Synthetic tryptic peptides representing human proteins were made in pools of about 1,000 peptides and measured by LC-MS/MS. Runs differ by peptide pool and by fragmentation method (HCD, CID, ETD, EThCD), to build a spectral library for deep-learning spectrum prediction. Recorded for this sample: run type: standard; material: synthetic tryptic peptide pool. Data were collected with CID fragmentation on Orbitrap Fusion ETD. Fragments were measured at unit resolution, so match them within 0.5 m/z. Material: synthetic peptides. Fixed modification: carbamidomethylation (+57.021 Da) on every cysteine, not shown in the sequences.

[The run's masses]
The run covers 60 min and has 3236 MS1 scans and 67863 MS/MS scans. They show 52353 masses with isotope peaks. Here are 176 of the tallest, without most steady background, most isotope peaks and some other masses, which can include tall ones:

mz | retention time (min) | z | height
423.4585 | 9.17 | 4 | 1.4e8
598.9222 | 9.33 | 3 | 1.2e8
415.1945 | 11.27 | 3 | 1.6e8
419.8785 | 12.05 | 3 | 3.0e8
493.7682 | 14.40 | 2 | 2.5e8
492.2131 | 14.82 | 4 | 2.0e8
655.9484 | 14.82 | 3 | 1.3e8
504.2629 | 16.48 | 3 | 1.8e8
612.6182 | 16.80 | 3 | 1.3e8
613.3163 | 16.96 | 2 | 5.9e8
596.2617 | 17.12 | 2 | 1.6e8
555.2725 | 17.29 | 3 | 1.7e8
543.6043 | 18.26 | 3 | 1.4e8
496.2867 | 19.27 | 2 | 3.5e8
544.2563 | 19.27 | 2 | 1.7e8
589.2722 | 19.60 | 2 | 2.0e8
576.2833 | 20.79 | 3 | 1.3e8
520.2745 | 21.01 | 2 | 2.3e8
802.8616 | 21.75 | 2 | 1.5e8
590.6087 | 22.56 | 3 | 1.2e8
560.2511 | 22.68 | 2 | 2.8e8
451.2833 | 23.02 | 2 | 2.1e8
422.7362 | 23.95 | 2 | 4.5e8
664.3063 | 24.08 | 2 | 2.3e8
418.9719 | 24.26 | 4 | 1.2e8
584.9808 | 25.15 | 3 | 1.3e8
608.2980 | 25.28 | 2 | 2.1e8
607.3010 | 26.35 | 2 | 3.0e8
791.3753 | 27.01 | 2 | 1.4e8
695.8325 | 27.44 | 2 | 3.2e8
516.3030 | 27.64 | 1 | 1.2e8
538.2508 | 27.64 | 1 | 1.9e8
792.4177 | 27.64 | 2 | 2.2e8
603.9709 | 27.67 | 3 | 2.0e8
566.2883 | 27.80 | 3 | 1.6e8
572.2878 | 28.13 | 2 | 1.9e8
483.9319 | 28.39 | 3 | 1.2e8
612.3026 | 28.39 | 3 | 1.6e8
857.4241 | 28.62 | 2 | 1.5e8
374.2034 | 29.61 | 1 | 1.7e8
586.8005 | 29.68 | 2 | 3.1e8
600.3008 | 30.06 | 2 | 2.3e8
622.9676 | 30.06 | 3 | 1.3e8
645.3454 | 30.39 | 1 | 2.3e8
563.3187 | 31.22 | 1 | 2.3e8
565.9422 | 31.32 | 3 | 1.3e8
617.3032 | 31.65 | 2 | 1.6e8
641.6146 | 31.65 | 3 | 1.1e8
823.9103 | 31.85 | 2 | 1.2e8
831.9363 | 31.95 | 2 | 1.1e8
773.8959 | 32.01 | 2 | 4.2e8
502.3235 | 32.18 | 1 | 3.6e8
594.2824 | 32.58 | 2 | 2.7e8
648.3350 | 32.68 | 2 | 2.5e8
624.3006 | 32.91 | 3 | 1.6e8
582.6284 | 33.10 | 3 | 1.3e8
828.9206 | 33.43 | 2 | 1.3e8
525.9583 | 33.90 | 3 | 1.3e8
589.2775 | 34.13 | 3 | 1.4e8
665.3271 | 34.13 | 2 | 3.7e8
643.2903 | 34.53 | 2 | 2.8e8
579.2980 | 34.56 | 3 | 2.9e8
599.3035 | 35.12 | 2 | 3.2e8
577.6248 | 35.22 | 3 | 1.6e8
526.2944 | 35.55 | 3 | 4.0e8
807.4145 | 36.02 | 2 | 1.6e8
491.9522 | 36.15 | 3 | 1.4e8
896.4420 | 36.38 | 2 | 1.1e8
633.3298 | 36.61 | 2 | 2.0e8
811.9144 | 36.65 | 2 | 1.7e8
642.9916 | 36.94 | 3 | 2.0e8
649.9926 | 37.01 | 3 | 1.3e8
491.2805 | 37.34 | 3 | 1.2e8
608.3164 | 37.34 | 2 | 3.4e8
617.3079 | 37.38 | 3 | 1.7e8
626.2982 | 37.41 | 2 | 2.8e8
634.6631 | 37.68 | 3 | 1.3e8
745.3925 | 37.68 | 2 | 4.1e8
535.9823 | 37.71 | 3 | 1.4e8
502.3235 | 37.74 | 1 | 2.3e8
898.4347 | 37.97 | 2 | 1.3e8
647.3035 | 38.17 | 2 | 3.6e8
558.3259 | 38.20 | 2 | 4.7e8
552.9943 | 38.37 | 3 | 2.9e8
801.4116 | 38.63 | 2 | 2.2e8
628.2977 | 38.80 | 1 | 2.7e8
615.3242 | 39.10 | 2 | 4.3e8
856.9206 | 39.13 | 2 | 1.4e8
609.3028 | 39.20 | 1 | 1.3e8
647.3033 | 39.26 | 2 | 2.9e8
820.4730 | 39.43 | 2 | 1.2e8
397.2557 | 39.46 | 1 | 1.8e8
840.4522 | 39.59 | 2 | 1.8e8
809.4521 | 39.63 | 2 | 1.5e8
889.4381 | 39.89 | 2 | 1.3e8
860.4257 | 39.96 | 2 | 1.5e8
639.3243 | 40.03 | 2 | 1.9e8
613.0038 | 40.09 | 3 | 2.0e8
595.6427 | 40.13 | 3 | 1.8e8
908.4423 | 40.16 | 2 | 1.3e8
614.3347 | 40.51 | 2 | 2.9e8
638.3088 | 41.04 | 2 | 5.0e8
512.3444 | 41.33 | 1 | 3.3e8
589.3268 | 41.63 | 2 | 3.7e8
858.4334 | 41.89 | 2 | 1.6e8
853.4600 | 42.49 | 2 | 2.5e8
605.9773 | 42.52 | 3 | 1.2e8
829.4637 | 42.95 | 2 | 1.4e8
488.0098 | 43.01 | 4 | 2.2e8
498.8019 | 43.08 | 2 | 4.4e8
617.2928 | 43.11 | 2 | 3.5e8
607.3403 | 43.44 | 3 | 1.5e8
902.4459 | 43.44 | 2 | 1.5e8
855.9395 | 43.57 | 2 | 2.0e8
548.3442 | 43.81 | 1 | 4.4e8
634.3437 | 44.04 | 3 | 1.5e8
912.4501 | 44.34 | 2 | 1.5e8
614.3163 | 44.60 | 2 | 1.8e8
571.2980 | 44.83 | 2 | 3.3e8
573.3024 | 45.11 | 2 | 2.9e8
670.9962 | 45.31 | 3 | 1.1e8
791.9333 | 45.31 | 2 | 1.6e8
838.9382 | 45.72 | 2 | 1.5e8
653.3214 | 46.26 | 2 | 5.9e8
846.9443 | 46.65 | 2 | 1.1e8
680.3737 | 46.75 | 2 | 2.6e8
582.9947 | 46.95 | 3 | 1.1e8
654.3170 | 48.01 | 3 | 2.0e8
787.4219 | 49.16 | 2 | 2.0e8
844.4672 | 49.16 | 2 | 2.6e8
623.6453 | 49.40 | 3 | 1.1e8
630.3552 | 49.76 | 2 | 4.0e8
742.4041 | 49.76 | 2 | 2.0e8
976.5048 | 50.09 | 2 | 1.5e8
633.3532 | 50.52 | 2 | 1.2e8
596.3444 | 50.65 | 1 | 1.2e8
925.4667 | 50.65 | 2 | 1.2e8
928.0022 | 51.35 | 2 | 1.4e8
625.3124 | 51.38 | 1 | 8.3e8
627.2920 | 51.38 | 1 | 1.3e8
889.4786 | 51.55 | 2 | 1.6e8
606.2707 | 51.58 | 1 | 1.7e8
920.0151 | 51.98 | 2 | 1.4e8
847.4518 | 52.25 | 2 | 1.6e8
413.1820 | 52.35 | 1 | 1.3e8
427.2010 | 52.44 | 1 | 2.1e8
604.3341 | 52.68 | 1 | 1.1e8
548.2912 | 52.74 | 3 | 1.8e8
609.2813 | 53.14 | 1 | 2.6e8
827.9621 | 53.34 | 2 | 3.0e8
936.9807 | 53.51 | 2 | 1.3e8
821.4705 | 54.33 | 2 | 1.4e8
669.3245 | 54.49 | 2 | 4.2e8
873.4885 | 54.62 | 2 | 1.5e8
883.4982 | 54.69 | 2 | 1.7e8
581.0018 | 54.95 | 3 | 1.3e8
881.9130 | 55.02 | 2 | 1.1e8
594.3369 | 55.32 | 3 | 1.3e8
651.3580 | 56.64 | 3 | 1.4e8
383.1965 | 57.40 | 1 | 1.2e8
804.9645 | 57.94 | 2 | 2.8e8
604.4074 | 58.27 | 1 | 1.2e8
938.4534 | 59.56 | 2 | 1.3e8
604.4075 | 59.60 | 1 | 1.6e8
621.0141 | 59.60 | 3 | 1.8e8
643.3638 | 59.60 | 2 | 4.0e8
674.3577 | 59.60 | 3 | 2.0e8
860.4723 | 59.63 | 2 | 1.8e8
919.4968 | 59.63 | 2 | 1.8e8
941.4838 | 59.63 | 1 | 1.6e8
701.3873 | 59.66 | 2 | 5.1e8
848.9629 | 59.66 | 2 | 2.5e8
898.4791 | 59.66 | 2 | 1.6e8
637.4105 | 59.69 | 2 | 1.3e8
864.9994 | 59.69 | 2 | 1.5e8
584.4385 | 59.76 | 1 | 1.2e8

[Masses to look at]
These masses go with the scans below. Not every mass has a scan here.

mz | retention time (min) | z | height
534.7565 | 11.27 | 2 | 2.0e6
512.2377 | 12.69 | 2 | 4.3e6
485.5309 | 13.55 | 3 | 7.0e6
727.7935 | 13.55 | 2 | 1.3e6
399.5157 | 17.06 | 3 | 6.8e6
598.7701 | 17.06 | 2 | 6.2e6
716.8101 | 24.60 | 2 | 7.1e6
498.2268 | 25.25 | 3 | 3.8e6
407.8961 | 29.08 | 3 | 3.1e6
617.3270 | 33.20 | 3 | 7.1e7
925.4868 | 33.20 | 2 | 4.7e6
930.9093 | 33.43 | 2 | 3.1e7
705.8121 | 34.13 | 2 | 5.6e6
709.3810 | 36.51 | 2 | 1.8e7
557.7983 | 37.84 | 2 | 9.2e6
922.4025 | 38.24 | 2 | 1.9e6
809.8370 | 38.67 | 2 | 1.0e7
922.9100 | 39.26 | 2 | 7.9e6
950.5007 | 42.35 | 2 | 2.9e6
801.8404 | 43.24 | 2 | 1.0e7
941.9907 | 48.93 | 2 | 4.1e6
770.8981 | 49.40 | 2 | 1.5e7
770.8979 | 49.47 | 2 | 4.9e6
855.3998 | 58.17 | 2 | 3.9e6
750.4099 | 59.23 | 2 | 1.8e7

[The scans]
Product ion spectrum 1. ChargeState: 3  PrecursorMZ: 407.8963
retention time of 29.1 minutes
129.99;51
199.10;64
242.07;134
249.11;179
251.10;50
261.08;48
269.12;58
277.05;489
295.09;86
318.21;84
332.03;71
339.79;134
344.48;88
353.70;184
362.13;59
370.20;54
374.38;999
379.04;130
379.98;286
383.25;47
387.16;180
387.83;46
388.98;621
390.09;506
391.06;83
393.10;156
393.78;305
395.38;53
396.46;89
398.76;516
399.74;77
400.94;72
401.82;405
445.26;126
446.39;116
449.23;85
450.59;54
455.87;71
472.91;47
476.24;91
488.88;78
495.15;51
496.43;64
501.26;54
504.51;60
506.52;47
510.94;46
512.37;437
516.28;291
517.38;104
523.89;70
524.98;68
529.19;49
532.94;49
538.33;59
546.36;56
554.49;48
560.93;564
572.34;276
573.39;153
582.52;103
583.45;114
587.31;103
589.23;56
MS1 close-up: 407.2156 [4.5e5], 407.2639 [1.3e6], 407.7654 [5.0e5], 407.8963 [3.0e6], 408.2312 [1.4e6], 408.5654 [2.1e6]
Sequences that fit:
* TPLHWAAIKGQ (confident)
Peak annotations:
445.26  y_4
516.28  y_5 +A
587.31  y_6 +A
387.16  y_7++ +W
455.87  y_8++ +H
512.37  y_9++ +L
560.93  y_10++ +P
374.38  y_10+++
199.10  b_2 +TP
449.23  b_4 +LH
318.21  b_5++ +W
353.70  b_6++ +A
388.98  b_7++ +A
538.33  b_10++ +IKG
401.82  precursor-H2O+++
517.38  y_5 13C

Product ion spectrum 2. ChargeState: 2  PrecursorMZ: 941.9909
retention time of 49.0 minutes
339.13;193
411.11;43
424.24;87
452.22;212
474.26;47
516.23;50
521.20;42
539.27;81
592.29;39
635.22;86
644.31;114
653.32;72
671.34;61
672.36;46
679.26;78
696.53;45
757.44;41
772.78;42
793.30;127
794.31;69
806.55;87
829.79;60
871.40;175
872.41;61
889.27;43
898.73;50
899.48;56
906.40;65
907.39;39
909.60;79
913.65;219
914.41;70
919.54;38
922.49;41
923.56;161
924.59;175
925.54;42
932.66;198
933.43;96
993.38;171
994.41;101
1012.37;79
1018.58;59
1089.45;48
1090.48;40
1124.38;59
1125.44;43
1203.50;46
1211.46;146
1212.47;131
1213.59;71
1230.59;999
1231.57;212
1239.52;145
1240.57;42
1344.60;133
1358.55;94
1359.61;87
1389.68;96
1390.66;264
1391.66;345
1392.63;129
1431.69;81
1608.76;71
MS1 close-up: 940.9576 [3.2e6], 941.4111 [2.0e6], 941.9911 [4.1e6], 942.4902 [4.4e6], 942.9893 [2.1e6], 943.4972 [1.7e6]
Sequences that fit:
* (pyro)-QLNLSNPDFNIQQLQK (confident)
Peak annotations:
516.23  y_4
644.31  y_5 +Q
757.44  y_6 +I
871.40  y_7 +N
1018.58  y_8 +F
1230.59  y_10 +PD
1344.60  y_11 +N
1431.69  y_12 +S
772.78  y_13++ +L
829.79  y_14++ +N
339.13  b_3 +(pyro)-QLN
452.22  b_4 +L
539.27  b_5 +S
653.32  b_6 +N
1012.37  b_9 +PDF
1239.52  b_11 +NI
1608.76  b_14 +QQL
521.20  b_5-H2O
635.22  b_6-H2O
424.24  a_4
872.41  y_7 13C
1231.57  y_10 13C
1240.57  b_11 13C

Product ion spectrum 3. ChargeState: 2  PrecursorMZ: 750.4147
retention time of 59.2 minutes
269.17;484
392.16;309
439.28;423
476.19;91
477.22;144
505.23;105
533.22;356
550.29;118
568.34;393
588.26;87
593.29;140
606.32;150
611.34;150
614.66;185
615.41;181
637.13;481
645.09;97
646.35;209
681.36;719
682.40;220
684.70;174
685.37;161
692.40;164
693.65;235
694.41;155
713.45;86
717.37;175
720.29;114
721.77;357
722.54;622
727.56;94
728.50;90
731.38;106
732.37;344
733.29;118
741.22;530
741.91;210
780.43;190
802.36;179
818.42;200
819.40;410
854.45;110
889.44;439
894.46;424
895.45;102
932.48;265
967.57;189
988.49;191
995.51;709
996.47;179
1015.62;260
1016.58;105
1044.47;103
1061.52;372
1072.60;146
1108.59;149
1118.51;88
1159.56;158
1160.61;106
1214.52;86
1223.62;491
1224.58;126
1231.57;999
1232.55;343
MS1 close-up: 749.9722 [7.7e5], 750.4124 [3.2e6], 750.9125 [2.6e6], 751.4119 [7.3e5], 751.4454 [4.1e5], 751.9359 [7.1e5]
Sequences that fit:
* IYDITNVLEGIHL (fairly confident)
Peak annotations:
269.17  y_2 +HL
439.28  y_4 +GI
568.34  y_5 +E
681.36  y_6 +L
780.43  y_7 +V
894.46  y_8 +N
995.51  y_9 +T
1108.59  y_10 +I
1223.62  y_11 +D
392.16  b_3 +IYD
505.23  b_4 +I
606.32  b_5 +T
720.29  b_6 +N
819.40  b_7 +V
932.48  b_8 +L
1061.52  b_9 +E
1118.51  b_10 +G
1231.57  b_11 +I
550.29  y_5-H2O
588.26  b_5-H2O
802.36  b_7-NH3
1044.47  b_9-NH3
1214.52  b_11-NH3
477.22  a_4
741.22  precursor-H2O++
682.40  y_6 13C
895.45  y_8 13C
996.47  y_9 13C
1224.58  y_11 13C
1232.55  b_11 13C

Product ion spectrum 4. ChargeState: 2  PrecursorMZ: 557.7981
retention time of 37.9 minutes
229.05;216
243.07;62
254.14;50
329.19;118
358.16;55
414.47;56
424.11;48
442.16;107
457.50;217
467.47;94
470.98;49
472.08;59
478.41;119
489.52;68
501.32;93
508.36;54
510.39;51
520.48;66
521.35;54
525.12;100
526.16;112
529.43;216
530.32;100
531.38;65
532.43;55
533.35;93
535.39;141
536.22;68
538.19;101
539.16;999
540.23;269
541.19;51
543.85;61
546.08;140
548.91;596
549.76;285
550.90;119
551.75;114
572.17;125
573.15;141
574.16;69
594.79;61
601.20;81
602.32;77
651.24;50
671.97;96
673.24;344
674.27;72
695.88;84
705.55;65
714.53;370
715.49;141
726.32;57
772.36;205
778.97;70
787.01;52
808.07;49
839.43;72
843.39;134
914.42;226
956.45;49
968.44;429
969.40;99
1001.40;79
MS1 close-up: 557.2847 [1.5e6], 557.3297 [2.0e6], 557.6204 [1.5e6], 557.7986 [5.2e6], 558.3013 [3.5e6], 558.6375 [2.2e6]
Sequences that fit:
* ISAAVFHLEQ (confident)
Peak annotations:
526.16  y_4
673.24  y_5 +F
772.36  y_6 +V
843.39  y_7 +A
914.42  y_8 +A
1001.40  y_9 +S
501.32  y_9++
442.16  b_5
726.32  b_7 +FH
839.43  b_8 +L
968.44  b_9 +E
254.14  b_3-H2O
424.11  b_5-H2O
548.91  precursor-H2O++
674.27  y_5 13C
969.40  b_9 13C

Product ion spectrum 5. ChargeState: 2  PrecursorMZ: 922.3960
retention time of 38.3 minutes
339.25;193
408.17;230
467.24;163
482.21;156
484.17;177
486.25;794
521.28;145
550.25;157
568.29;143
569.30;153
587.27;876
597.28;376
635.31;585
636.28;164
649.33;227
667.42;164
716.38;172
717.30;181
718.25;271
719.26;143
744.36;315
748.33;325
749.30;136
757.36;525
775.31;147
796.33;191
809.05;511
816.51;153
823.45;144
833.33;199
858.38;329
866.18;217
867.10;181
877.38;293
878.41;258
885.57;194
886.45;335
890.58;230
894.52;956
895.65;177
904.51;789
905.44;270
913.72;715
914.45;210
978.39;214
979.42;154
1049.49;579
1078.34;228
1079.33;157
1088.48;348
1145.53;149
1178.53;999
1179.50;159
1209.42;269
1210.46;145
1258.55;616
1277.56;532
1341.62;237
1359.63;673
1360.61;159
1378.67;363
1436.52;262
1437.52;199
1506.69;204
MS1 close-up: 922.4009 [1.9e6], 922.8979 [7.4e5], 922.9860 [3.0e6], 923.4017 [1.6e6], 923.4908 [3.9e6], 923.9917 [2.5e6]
Sequences that fit:
* (pyro)-QSGSTDCFTELNIM(ox)NK (confident)
Peak annotations:
408.17  y_3 +M(ox)NK
521.28  y_4 +I
635.31  y_5 +N
748.33  y_6 +L
877.38  y_7 +E
978.39  y_8 +T
823.45  y_14++
866.18  b_8
1209.42  b_11 +TEL
1436.52  b_13 +NI
1078.34  b_10-H2O
913.72  precursor-H2O++
636.28  y_5 13C
749.30  y_6 13C
979.42  y_8 13C
1210.46  b_11 13C
1437.52  b_13 13C

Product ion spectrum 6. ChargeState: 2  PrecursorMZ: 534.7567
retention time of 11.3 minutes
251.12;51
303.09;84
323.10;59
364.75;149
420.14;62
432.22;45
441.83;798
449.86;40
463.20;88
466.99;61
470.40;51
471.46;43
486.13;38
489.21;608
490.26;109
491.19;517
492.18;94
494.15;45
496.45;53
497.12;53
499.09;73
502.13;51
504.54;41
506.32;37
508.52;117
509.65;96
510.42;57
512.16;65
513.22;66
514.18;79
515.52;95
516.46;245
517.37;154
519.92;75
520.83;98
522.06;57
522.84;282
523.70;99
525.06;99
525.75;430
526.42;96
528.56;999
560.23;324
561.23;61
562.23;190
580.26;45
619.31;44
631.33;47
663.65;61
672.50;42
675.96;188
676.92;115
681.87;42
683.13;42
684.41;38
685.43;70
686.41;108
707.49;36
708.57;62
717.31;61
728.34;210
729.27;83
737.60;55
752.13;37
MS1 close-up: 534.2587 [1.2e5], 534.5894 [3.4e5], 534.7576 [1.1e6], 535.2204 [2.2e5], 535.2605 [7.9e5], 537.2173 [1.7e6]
Sequences that fit:
* EGPGPAAGEQR (confident)
Peak annotations:
303.09  y_2 +QR
432.22  y_3 +E
489.21  y_4 +G
560.23  y_5 +A
631.33  y_6 +A
728.34  y_7 +P
364.75  y_7++
441.83  y_9++ +PG
580.26  b_7
323.10  b_4-H2O
420.14  b_5-H2O
491.19  b_6-H2O
562.23  b_7-H2O
619.31  b_8-H2O
525.75  precursor-H2O++
490.26  y_4 13C
492.18  b_6-H2O 13C
561.23  y_5 13C
729.27  y_7 13C

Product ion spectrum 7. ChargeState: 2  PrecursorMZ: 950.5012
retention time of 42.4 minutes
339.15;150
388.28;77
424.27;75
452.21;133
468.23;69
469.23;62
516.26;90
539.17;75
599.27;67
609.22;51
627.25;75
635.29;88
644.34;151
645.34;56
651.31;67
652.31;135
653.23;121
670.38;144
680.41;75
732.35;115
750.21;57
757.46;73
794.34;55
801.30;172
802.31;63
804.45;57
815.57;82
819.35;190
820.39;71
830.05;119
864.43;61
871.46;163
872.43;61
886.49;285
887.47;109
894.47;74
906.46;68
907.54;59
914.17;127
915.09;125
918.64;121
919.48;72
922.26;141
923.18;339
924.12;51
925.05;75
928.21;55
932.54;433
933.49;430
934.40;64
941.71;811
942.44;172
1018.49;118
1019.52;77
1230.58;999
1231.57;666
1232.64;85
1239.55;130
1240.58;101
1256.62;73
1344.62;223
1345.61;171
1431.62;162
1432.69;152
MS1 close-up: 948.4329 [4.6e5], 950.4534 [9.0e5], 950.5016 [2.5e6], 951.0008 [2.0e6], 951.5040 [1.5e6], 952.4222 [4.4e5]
Against scan 2, this peptide measures about 17.02 Da heavier. Shared peaks include that scan's y_5, y_6, y_7, y_8, y_10, y_11, y_12 and y_14++. Moved by the same mass: scan 2's b_4 to 469.23, b_6 to 670.38, b_11 to 1256.62.
Sequences that fit:
* QLNLSNPDFNIQQLQK (confident)
Peak annotations:
388.28  y_3 +LQK
516.26  y_4 +Q
644.34  y_5 +Q
757.46  y_6 +I
871.46  y_7 +N
1018.49  y_8 +F
1230.58  y_10 +PD
1344.62  y_11 +N
1431.62  y_12 +S
830.05  y_14++ +NL
886.49  y_15++ +L
469.23  b_4
670.38  b_6 +SN
1256.62  b_11
627.25  y_5-NH3
339.15  b_3-NH3
452.21  b_4-NH3
539.17  b_5-NH3
652.31  b_6-H2O
750.21  b_7-NH3
864.43  b_8-H2O
1239.55  b_11-NH3
941.71  precursor-H2O++
942.44  precursor-NH3++
645.34  y_5 13C
872.43  y_7 13C
1019.52  y_8 13C
1231.57  y_10 13C
1240.58  b_11-NH3 13C
1345.61  y_11 13C
1432.69  y_12 13C

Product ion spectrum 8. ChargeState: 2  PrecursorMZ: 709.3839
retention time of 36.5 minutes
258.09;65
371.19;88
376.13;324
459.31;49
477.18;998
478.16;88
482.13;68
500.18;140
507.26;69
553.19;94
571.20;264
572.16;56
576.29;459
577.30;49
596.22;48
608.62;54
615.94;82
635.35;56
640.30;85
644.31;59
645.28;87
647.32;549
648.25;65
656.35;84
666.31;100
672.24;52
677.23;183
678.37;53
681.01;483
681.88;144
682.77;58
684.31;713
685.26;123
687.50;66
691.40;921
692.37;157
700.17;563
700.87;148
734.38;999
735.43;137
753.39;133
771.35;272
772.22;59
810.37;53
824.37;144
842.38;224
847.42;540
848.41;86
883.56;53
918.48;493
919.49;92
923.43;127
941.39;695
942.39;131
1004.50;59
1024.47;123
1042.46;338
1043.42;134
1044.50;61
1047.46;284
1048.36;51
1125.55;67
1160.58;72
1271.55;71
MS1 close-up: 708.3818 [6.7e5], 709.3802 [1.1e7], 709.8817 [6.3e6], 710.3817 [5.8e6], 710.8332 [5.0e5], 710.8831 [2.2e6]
Sequences that fit:
* ELEQALSAVTTQK (confident)
Peak annotations:
376.13  y_3 +TQK
477.18  y_4 +T
576.29  y_5 +V
647.32  y_6 +A
734.38  y_7 +S
847.42  y_8 +L
918.48  y_9 +A
645.28  y_12++ +LEQ
500.18  b_4
571.20  b_5 +A
684.31  b_6 +L
771.35  b_7 +S
842.38  b_8 +A
941.39  b_9 +V
1042.46  b_10 +T
258.09  y_2-NH3
459.31  y_4-H2O
482.13  b_4-H2O
553.19  b_5-H2O
666.31  b_6-H2O
753.39  b_7-H2O
824.37  b_8-H2O
923.43  b_9-H2O
1024.47  b_10-H2O
1125.55  b_11-H2O
656.35  a_6
700.17  precursor-H2O++
478.16  y_4 13C
572.16  b_5 13C
577.30  y_5 13C
648.25  y_6 13C
685.26  b_6 13C
735.43  y_7 13C
772.22  b_7 13C
848.41  y_8 13C
919.49  y_9 13C
942.39  b_9 13C
1043.42  b_10 13C

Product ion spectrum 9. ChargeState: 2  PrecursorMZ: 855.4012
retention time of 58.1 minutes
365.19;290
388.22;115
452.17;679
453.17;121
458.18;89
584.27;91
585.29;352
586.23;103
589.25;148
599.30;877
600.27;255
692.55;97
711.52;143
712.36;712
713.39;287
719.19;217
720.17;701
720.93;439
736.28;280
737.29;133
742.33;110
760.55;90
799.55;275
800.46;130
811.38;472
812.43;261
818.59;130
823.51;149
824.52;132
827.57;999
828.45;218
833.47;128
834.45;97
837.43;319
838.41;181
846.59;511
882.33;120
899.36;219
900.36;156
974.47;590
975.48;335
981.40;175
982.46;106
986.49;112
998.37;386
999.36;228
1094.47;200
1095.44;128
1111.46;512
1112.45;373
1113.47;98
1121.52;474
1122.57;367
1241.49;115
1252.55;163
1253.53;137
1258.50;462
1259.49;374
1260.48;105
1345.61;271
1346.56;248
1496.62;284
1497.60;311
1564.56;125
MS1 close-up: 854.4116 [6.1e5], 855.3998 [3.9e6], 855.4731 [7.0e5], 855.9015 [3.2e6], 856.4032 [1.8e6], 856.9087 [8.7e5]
Sequences that fit:
* NVDEMFYVLFSM(ox)AK (confident)
Peak annotations:
365.19  y_3 +M(ox)AK
452.17  y_4 +S
599.30  y_5 +F
712.36  y_6 +L
811.38  y_7 +V
974.47  y_8 +Y
1121.52  y_9 +F
1252.55  y_10 +M
1496.62  y_12 +DE
458.18  b_4
589.25  b_5 +M
736.28  b_6 +F
899.36  b_7 +Y
998.37  b_8 +V
1111.46  b_9 +L
1258.50  b_10 +F
1345.61  b_11 +S
719.19  b_6-NH3
882.33  b_7-NH3
981.40  b_8-NH3
1094.47  b_9-NH3
1241.49  b_10-NH3
846.59  precursor-H2O++
453.17  y_4 13C
600.27  y_5 13C
713.39  y_6 13C
737.29  b_6 13C
812.43  y_7 13C
900.36  b_7 13C
975.48  y_8 13C
982.46  b_8-NH3 13C
999.36  b_8 13C
1095.44  b_9-NH3 13C
1112.45  b_9 13C
1122.57  y_9 13C
1253.53  y_10 13C
1259.49  b_10 13C
1346.56  b_11 13C
1497.60  y_12 13C

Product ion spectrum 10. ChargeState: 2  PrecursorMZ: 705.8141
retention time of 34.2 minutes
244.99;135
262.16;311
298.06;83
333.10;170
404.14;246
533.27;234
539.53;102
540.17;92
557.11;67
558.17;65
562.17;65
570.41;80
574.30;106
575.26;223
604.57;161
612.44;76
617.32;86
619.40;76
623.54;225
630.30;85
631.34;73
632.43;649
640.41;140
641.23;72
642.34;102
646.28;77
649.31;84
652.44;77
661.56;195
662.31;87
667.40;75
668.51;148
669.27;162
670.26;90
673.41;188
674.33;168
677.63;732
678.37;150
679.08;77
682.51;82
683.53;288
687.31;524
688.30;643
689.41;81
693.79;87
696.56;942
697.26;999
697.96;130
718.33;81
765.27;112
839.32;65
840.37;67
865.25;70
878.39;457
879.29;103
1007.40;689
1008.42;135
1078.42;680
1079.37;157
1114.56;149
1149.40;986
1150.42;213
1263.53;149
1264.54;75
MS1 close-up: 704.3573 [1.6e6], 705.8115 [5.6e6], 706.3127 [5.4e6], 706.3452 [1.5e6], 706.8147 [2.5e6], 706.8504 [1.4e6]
Sequences that fit:
* SDYYHVLEAANE (confident)
Peak annotations:
262.16  y_2 +NE
333.10  y_3 +A
404.14  y_4 +A
533.27  y_5 +E
646.28  y_6 +L
662.31  y_11++
765.27  b_6
878.39  b_7 +L
1007.40  b_8 +E
1078.42  b_9 +A
1149.40  b_10 +A
575.26  b_10++
1263.53  b_11 +N
632.43  b_11++
244.99  y_2-NH3
865.25  y_8-NH3
697.26  precursor-H2O++
879.29  b_7 13C
1008.42  b_8 13C
1079.37  b_9 13C
1150.42  b_10 13C
1264.54  b_11 13C

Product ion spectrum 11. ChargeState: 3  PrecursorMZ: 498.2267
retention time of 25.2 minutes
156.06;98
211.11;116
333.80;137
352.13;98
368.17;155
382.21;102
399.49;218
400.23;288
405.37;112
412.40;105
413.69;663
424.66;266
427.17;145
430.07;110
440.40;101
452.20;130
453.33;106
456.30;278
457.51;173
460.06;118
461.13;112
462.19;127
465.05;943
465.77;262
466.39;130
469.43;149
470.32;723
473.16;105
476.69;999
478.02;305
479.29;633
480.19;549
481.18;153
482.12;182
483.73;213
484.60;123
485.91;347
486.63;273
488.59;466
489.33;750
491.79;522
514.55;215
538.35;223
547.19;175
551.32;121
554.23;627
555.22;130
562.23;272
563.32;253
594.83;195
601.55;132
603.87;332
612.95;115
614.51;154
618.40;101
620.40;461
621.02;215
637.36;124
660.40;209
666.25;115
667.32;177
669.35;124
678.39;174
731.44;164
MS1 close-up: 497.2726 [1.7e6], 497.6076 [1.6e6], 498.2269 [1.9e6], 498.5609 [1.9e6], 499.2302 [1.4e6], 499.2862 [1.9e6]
Sequences that fit:
* HFDEHCLPSTIH (confident)
Peak annotations:
156.06  y_1 +H
554.23  y_5
667.32  y_6 +L
547.19  y_9++ +EHC
678.39  y_11++ +FD
400.23  b_3 +HFD
666.25  b_5 +EH
413.69  b_6++ +C
470.32  b_7++ +L
562.23  b_9++ +PS
612.95  b_10++ +T
603.87  b_10-H2O++
669.35  b_11++ or y_11-H2O++
555.22  y_5 13C

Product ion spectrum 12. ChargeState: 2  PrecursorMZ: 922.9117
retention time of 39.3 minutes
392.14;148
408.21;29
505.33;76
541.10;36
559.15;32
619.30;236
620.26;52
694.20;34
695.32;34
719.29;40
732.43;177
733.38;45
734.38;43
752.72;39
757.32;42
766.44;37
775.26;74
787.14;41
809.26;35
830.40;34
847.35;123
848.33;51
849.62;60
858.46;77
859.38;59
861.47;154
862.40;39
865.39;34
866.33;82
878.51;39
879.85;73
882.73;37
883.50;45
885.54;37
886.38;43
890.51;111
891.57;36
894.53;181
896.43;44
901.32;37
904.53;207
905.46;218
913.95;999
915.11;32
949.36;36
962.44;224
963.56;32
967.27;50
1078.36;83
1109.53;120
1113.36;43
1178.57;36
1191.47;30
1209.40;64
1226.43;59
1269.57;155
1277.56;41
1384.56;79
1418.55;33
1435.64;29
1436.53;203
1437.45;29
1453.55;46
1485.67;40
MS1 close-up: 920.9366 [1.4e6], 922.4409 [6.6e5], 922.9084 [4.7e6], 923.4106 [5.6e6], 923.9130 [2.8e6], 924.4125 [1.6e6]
Sequences that fit:
* QSGSTDCFTELNIMNK (confident)
Peak annotations:
392.14  y_3 +MNK
505.33  y_4 +I
619.30  y_5 +N
732.43  y_6 +L
861.47  y_7 +E
962.44  y_8 +T
1109.53  y_9 +F
1269.57  y_10 +C
1384.56  y_11 +D
1485.67  y_12 +T
1113.36  b_10
1226.43  b_11 +L
1453.55  b_13 +NI
559.15  b_6-NH3
719.29  b_7-NH3
865.39  b_8-H2O
866.33  b_8-NH3
967.27  b_9-NH3
1209.40  b_11-NH3
1435.64  b_13-H2O
1436.53  b_13-NH3
913.95  precursor-H2O++
620.26  y_5 13C
733.38  y_6 13C
862.40  y_7 13C
963.56  y_8 13C
1437.45  b_13-NH3 13C

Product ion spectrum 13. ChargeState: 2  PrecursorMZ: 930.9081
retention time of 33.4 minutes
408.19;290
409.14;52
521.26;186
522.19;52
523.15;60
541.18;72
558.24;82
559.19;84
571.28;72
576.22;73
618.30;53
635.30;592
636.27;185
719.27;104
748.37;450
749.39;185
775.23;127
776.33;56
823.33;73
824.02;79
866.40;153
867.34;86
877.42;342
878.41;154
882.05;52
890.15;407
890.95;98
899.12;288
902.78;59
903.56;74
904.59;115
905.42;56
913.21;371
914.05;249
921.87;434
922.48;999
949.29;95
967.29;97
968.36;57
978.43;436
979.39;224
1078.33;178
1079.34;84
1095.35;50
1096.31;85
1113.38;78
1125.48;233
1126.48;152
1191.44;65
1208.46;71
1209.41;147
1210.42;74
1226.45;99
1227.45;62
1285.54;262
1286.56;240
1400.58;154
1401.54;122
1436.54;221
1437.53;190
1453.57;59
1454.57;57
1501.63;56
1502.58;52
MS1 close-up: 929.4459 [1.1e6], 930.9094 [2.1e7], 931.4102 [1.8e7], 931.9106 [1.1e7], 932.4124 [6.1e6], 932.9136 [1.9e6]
Compared with scan 12, the neutral mass is about 15.99 Da heavier. Shared peaks include that scan's b_10, b_11 and b_13. Shifted by that mass: scan 12's y_3 to 408.19, y_4 to 521.26, y_5 to 635.30, y_6 to 748.37, y_7 to 877.42.
Sequences that fit:
* QSGSTDCFTELNIM(ox)NK (confident)
Peak annotations:
408.19  y_3 +M(ox)NK
521.26  y_4 +I
635.30  y_5 +N
748.37  y_6 +L
877.42  y_7 +E
978.43  y_8 +T
1125.48  y_9 +F
1285.54  y_10 +C
1400.58  y_11 +D
1501.63  y_12 +T
823.33  y_14++ +GS
576.22  b_6
1113.38  b_10
1226.45  b_11 +L
1453.57  b_13 +NI
618.30  y_5-NH3
558.24  b_6-H2O
559.19  b_6-NH3
719.27  b_7-NH3
967.29  b_9-NH3
1095.35  b_10-H2O
1096.31  b_10-NH3
1208.46  b_11-H2O
1209.41  b_11-NH3
1436.54  b_13-NH3
921.87  precursor-H2O++
409.14  y_3 13C
522.19  y_4 13C
636.27  y_5 13C
749.39  y_6 13C
878.41  y_7 13C
968.36  b_9-NH3 13C
979.39  y_8 13C
1126.48  y_9 13C
1210.42  b_11-NH3 13C
1227.45  b_11 13C
1286.56  y_10 13C
1401.54  y_11 13C
1437.53  b_13-NH3 13C
1454.57  b_13 13C
1502.58  y_12 13C

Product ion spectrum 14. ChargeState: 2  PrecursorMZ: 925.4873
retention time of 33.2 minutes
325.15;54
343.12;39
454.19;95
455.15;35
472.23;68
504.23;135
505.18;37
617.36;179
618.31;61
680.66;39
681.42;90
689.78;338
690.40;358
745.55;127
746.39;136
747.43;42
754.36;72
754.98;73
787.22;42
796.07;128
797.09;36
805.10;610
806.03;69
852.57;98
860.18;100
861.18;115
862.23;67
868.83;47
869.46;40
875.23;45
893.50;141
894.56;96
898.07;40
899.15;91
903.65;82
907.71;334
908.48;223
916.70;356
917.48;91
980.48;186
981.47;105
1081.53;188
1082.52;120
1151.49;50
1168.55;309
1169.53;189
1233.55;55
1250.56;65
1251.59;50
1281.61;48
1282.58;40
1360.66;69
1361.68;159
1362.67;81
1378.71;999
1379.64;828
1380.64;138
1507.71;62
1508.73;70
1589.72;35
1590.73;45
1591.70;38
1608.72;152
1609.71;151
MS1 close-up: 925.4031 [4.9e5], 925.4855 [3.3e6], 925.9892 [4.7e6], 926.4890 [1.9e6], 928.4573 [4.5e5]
Sequences that fit:
* LQTEPLSTSFEISRNK (confident)
Peak annotations:
504.23  y_4
617.36  y_5 +I
746.39  y_6 +E
893.50  y_7 +F
980.48  y_8 +S
1081.53  y_9 +T
1168.55  y_10 +S
1281.61  y_11 +L
1378.71  y_12 +P
689.78  y_12++
1507.71  y_13 +E
754.36  y_13++
1608.72  y_14 +T
805.10  y_14++
868.83  y_15++ +Q
343.12  b_3 +LQT
472.23  b_4 +E
1233.55  b_11
1589.72  b_14 +ISR
1151.49  y_10-NH3
1360.66  y_12-H2O
1361.68  y_12-NH3
745.55  y_13-H2O++
1590.73  y_14-H2O
325.15  b_3-H2O
454.19  b_4-H2O
852.57  b_15++ or b_8-H2O
916.70  precursor-H2O++
505.18  y_4 13C
618.31  y_5 13C
747.43  y_6 13C
894.56  y_7 13C
981.47  y_8 13C
1082.52  y_9 13C
1169.53  y_10 13C
1282.58  y_11 13C
1362.67  y_12-NH3 13C
1379.64  y_12 13C
1508.73  y_13 13C
1609.71  y_14 13C

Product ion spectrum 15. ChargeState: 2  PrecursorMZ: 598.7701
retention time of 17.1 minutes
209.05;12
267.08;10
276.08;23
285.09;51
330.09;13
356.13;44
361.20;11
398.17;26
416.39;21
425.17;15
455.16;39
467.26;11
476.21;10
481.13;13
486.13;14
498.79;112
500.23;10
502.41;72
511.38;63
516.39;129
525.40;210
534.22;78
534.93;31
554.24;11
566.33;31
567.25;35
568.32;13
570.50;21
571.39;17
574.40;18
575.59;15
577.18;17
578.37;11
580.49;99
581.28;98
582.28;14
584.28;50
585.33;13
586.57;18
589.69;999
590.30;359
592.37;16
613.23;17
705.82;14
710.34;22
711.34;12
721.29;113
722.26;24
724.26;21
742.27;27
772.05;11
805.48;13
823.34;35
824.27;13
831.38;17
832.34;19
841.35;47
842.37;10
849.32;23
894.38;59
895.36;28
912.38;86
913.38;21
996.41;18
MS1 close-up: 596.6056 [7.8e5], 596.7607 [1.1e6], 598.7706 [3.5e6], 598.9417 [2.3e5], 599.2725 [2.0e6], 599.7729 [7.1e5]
Sequences that fit:
* EAFQHEVAHE (confident)
Peak annotations:
285.09  y_2 +HE
356.13  y_3 +A
455.16  y_4 +V
584.28  y_5 +E
721.29  y_6 +H
849.32  y_7 +Q
498.79  y_8++ +F
534.22  y_9++ +A
742.27  b_6
841.35  b_7 +V
912.38  b_8 +A
566.33  y_5-H2O
724.26  b_6-H2O
823.34  b_7-H2O
894.38  b_8-H2O
516.39  b_9-H2O++
525.40  b_9++ or y_9-H2O++
589.69  precursor-H2O++
585.33  y_5 13C
722.26  y_6 13C
842.37  b_7 13C
913.38  b_8 13C

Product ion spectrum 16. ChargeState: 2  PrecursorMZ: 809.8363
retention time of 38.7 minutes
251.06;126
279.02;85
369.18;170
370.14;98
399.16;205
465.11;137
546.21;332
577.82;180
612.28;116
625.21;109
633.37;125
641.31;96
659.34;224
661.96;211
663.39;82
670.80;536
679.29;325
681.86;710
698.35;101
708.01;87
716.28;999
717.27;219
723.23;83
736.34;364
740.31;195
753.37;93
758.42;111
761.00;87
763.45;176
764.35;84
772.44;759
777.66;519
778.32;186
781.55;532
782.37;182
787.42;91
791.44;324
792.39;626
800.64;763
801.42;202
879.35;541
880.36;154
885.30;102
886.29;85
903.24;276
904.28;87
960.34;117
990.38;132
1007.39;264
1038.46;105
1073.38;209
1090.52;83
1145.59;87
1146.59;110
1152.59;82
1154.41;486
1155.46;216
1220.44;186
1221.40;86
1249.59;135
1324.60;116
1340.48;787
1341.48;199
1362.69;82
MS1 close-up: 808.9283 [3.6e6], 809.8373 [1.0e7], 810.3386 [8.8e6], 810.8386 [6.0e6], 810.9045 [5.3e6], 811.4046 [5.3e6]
Sequences that fit:
* FMGEM(ox)QYGLFHGEG (confident)
Peak annotations:
399.16  y_4
546.21  y_5 +F
659.34  y_6 +L
716.28  y_7 +G
879.35  y_8 +Y
1007.39  y_9 +Q
1154.41  y_10 +M(ox)
577.82  y_10++
1340.48  y_12 +GE
670.80  y_12++
736.34  y_13++ +M
279.02  b_2 +FM
465.11  b_4 +GE
612.28  b_5 +M(ox)
740.31  b_6 +Q
903.24  b_7 +Y
960.34  b_8 +G
1073.38  b_9 +L
1220.44  b_10 +F
679.29  b_11++ +H
772.44  b_13++ +GE
990.38  y_9-NH3
723.23  b_6-NH3
885.30  b_7-H2O
251.06  a_2
800.64  precursor-H2O++
717.27  y_7 13C
880.36  y_8 13C
904.28  b_7 13C
1155.46  y_10 13C
1221.40  b_10 13C
1341.48  y_12 13C

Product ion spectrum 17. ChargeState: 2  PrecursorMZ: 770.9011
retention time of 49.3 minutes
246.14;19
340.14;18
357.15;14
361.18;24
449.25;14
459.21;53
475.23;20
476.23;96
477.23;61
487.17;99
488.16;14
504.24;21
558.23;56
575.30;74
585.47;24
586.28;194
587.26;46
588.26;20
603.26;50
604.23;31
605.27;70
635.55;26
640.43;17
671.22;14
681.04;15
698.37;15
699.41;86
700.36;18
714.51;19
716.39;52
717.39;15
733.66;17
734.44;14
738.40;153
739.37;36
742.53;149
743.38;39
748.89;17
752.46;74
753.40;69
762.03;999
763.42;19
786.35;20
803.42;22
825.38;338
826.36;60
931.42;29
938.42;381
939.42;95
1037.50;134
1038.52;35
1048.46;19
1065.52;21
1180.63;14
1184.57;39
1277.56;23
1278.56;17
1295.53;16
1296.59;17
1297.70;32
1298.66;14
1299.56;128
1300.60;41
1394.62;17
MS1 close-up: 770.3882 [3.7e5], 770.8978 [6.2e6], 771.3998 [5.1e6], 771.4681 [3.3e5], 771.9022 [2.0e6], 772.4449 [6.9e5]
Sequences that fit:
* QIDFVLSYVDDVK (confident)
Peak annotations:
246.14  y_2 +VK
361.18  y_3 +D
476.23  y_4 +D
738.40  y_6 +YV
825.38  y_7 +S
938.42  y_8 +L
1037.50  y_9 +V
1184.57  y_10 +F
1299.56  y_11 +D
357.15  b_3 +QID
504.24  b_4 +F
603.26  b_5 +V
716.39  b_6 +L
803.42  b_7 +S
1065.52  b_9 +YV
459.21  y_4-NH3
558.23  y_5-NH3
340.14  b_3-NH3
487.17  b_4-NH3
586.28  b_5-NH3
698.37  b_6-H2O
699.41  b_6-NH3
786.35  b_7-NH3
1277.56  b_11-H2O
762.03  precursor-H2O++
488.16  b_4-NH3 13C
587.26  b_5-NH3 13C
700.36  b_6-NH3 13C
717.39  b_6 13C
739.37  y_6 13C
826.36  y_7 13C
939.42  y_8 13C
1038.52  y_9 13C
1300.60  y_11 13C

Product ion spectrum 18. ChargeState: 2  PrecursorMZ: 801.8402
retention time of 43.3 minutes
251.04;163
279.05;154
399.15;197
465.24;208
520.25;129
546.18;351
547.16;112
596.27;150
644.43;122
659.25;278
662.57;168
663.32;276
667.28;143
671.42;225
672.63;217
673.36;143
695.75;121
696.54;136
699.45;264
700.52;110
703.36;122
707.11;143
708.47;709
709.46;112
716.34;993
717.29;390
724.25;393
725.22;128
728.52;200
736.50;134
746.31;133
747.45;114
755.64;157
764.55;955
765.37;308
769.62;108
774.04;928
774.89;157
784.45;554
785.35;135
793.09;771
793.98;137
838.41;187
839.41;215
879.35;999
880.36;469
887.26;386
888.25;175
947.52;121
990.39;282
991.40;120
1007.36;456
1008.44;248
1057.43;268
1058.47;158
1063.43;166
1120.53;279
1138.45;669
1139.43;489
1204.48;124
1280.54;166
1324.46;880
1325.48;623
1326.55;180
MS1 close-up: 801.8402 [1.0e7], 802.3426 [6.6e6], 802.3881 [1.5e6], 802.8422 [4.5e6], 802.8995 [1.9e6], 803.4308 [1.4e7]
Compared with scan 16, the neutral mass is about 15.99 Da lighter. Recurring here: that scan's b_2, b_4, y_4, y_5, y_6, y_7, y_8 and y_9. Moved by the same mass: that scan's b_5 to 596.27, b_6 to 724.25, b_7 to 887.26, b_9 to 1057.43, b_10 to 1204.48.
Sequences that fit:
* FMGEMQYGLFHGEG (confident)
Peak annotations:
399.15  y_4
546.18  y_5 +F
659.25  y_6 +L
716.34  y_7 +G
879.35  y_8 +Y
1007.36  y_9 +Q
1138.45  y_10 +M
1324.46  y_12 +GE
728.52  y_13++ +M
279.05  b_2 +FM
465.24  b_4 +GE
596.27  b_5 +M
724.25  b_6 +Q
887.26  b_7 +Y
1057.43  b_9 +GL
1204.48  b_10 +F
671.42  b_11++ +H
764.55  b_13++ +GE
990.39  y_9-NH3
707.11  b_6-NH3
251.04  a_2
793.09  precursor-H2O++
547.16  y_5 13C
717.29  y_7 13C
725.22  b_6 13C
880.36  y_8 13C
888.25  b_7 13C
991.40  y_9-NH3 13C
1008.44  y_9 13C
1058.47  b_9 13C
1139.43  y_10 13C
1325.48  y_12 13C

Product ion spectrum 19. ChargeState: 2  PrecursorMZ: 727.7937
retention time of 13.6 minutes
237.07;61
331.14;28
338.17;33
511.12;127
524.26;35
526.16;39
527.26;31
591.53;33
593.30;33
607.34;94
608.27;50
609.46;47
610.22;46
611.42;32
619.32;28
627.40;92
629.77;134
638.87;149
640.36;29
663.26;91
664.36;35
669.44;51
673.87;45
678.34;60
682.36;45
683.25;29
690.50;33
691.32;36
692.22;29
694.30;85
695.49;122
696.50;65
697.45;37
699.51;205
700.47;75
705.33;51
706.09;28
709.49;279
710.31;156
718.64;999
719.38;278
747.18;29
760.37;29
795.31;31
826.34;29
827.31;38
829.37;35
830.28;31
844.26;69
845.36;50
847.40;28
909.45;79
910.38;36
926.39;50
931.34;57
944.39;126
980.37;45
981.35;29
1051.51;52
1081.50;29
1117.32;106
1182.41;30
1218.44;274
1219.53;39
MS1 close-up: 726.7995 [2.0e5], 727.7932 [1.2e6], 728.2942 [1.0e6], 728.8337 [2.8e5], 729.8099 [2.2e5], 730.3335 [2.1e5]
Sequences that fit:
* VHTGESPHVCGDC (confident)
Peak annotations:
511.12  y_4
747.18  y_6 +HV
844.26  y_7 +P
931.34  y_8 +S
1117.32  y_10 +GE
1218.44  y_11 +T
678.34  y_12++ +H
237.07  b_2 +VH
338.17  b_3 +T
524.26  b_5 +GE
845.36  b_8 +SPH
944.39  b_9 +V
638.87  b_12++ +CGD
826.34  y_7-H2O
593.30  b_6-H2O
827.31  b_8-H2O
926.39  b_9-H2O
629.77  b_12-H2O++
718.64  precursor-H2O++
1219.53  y_11 13C

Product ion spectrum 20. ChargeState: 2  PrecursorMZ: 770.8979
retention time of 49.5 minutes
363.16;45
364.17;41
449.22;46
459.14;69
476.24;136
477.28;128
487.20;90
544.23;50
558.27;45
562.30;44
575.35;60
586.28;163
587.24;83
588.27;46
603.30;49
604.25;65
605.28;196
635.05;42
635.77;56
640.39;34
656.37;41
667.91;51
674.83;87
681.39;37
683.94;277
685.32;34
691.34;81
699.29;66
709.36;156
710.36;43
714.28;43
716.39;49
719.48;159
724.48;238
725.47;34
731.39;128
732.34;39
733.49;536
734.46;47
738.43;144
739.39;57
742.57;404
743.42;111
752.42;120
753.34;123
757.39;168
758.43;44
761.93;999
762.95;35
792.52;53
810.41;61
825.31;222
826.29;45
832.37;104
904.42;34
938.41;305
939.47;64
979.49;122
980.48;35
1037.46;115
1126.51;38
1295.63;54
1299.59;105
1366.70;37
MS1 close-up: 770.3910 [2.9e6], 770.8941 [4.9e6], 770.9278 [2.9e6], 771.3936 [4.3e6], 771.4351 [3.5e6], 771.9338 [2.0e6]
The same precursor as scan 17 and at about the same time. The peaks in common include that scan's b_5, b_6, y_6, y_7, y_8, y_9 and y_11.
Sequences that fit:
* QIDFVLSYVDDVK (confident)
Peak annotations:
738.43  y_6
825.31  y_7 +S
938.41  y_8 +L
1037.46  y_9 +V
1299.59  y_11 +DF
603.30  b_5
716.39  b_6 +L
1295.63  b_11
459.14  y_4-NH3
558.27  y_5-NH3
487.20  b_4-NH3
586.28  b_5-NH3
699.29  b_6-NH3
1366.70  a_12
476.24  y_4 or a_4
761.93  precursor-H2O++
587.24  b_5-NH3 13C
739.39  y_6 13C
826.29  y_7 13C
939.47  y_8 13C

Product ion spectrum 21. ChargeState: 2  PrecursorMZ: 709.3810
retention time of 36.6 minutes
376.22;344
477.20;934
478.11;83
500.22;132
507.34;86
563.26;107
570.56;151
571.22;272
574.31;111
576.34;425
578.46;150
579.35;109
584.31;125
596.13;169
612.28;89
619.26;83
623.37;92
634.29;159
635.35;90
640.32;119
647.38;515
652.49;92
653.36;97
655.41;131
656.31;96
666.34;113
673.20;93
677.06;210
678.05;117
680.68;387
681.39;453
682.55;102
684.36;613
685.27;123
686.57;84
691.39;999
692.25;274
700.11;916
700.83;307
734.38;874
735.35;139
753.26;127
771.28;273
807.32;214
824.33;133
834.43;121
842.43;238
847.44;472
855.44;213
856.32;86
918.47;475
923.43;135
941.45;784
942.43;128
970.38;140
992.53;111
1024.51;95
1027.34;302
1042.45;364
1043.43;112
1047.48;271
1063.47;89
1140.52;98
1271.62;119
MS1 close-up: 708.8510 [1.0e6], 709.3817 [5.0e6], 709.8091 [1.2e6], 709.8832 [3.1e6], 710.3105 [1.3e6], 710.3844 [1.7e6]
The same precursor as scan 8 and at about the same time. The peaks in common include scan 8's b_10, y_3, y_4, y_5, y_6, y_7, y_8 and y_9.
Sequences that fit:
* ELEQALSAVTTQK (confident)
Peak annotations:
376.22  y_3 +TQK
477.20  y_4 +T
576.34  y_5 +V
647.38  y_6 +A
734.38  y_7 +S
847.44  y_8 +L
918.47  y_9 +A
500.22  b_4
571.22  b_5 +A
684.36  b_6 +L
771.28  b_7 +S
842.43  b_8 +A
941.45  b_9 +V
1042.45  b_10 +T
1271.62  b_12 +TQ
666.34  b_6-H2O
753.26  b_7-H2O
824.33  b_8-H2O
923.43  b_9-H2O
1024.51  b_10-H2O
700.11  precursor-H2O++
478.11  y_4 13C
685.27  b_6 13C
735.35  y_7 13C
942.43  b_9 13C
1043.43  b_10 13C

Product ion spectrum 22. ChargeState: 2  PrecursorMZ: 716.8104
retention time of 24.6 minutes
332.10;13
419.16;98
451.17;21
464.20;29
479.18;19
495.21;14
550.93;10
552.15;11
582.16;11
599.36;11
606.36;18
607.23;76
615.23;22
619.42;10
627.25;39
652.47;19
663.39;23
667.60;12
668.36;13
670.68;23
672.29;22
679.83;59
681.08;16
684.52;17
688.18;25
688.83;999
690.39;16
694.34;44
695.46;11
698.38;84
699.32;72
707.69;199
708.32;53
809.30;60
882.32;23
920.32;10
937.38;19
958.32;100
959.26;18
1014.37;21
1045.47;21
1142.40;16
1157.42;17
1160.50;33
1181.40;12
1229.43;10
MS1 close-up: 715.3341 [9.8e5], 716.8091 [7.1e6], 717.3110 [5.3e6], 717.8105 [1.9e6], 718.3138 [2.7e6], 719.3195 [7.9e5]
Sequences that fit:
* QFGYQDSPGPHEA (confident)
Peak annotations:
694.34  y_7
672.29  b_12++
707.69  precursor-H2O++
695.46  y_7 13C

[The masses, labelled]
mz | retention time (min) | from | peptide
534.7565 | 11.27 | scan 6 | EGPGPAAGEQR
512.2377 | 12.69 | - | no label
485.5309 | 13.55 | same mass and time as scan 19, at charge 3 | VHTGESPHVCGDC
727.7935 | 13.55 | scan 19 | VHTGESPHVCGDC
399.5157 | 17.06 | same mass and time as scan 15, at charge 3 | EAFQHEVAHE
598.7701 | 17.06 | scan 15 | EAFQHEVAHE
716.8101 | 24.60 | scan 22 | QFGYQDSPGPHEA
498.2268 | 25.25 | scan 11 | HFDEHCLPSTIH
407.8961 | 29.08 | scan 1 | TPLHWAAIKGQ
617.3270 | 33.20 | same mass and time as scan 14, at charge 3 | LQTEPLSTSFEISRNK
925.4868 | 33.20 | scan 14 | LQTEPLSTSFEISRNK
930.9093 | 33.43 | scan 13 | QSGSTDCFTELNIM(ox)NK
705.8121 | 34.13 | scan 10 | SDYYHVLEAANE
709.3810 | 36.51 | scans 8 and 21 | ELEQALSAVTTQK
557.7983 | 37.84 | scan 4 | ISAAVFHLEQ
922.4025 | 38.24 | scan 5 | (pyro)-QSGSTDCFTELNIM(ox)NK
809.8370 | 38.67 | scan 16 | FMGEM(ox)QYGLFHGEG
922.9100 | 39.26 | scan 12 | QSGSTDCFTELNIMNK
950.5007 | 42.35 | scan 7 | QLNLSNPDFNIQQLQK
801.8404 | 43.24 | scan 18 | FMGEMQYGLFHGEG
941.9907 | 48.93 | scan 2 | (pyro)-QLNLSNPDFNIQQLQK
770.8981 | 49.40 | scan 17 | QIDFVLSYVDDVK
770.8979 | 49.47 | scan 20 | QIDFVLSYVDDVK
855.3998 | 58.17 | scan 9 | NVDEMFYVLFSM(ox)AK
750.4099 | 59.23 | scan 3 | IYDITNVLEGIHL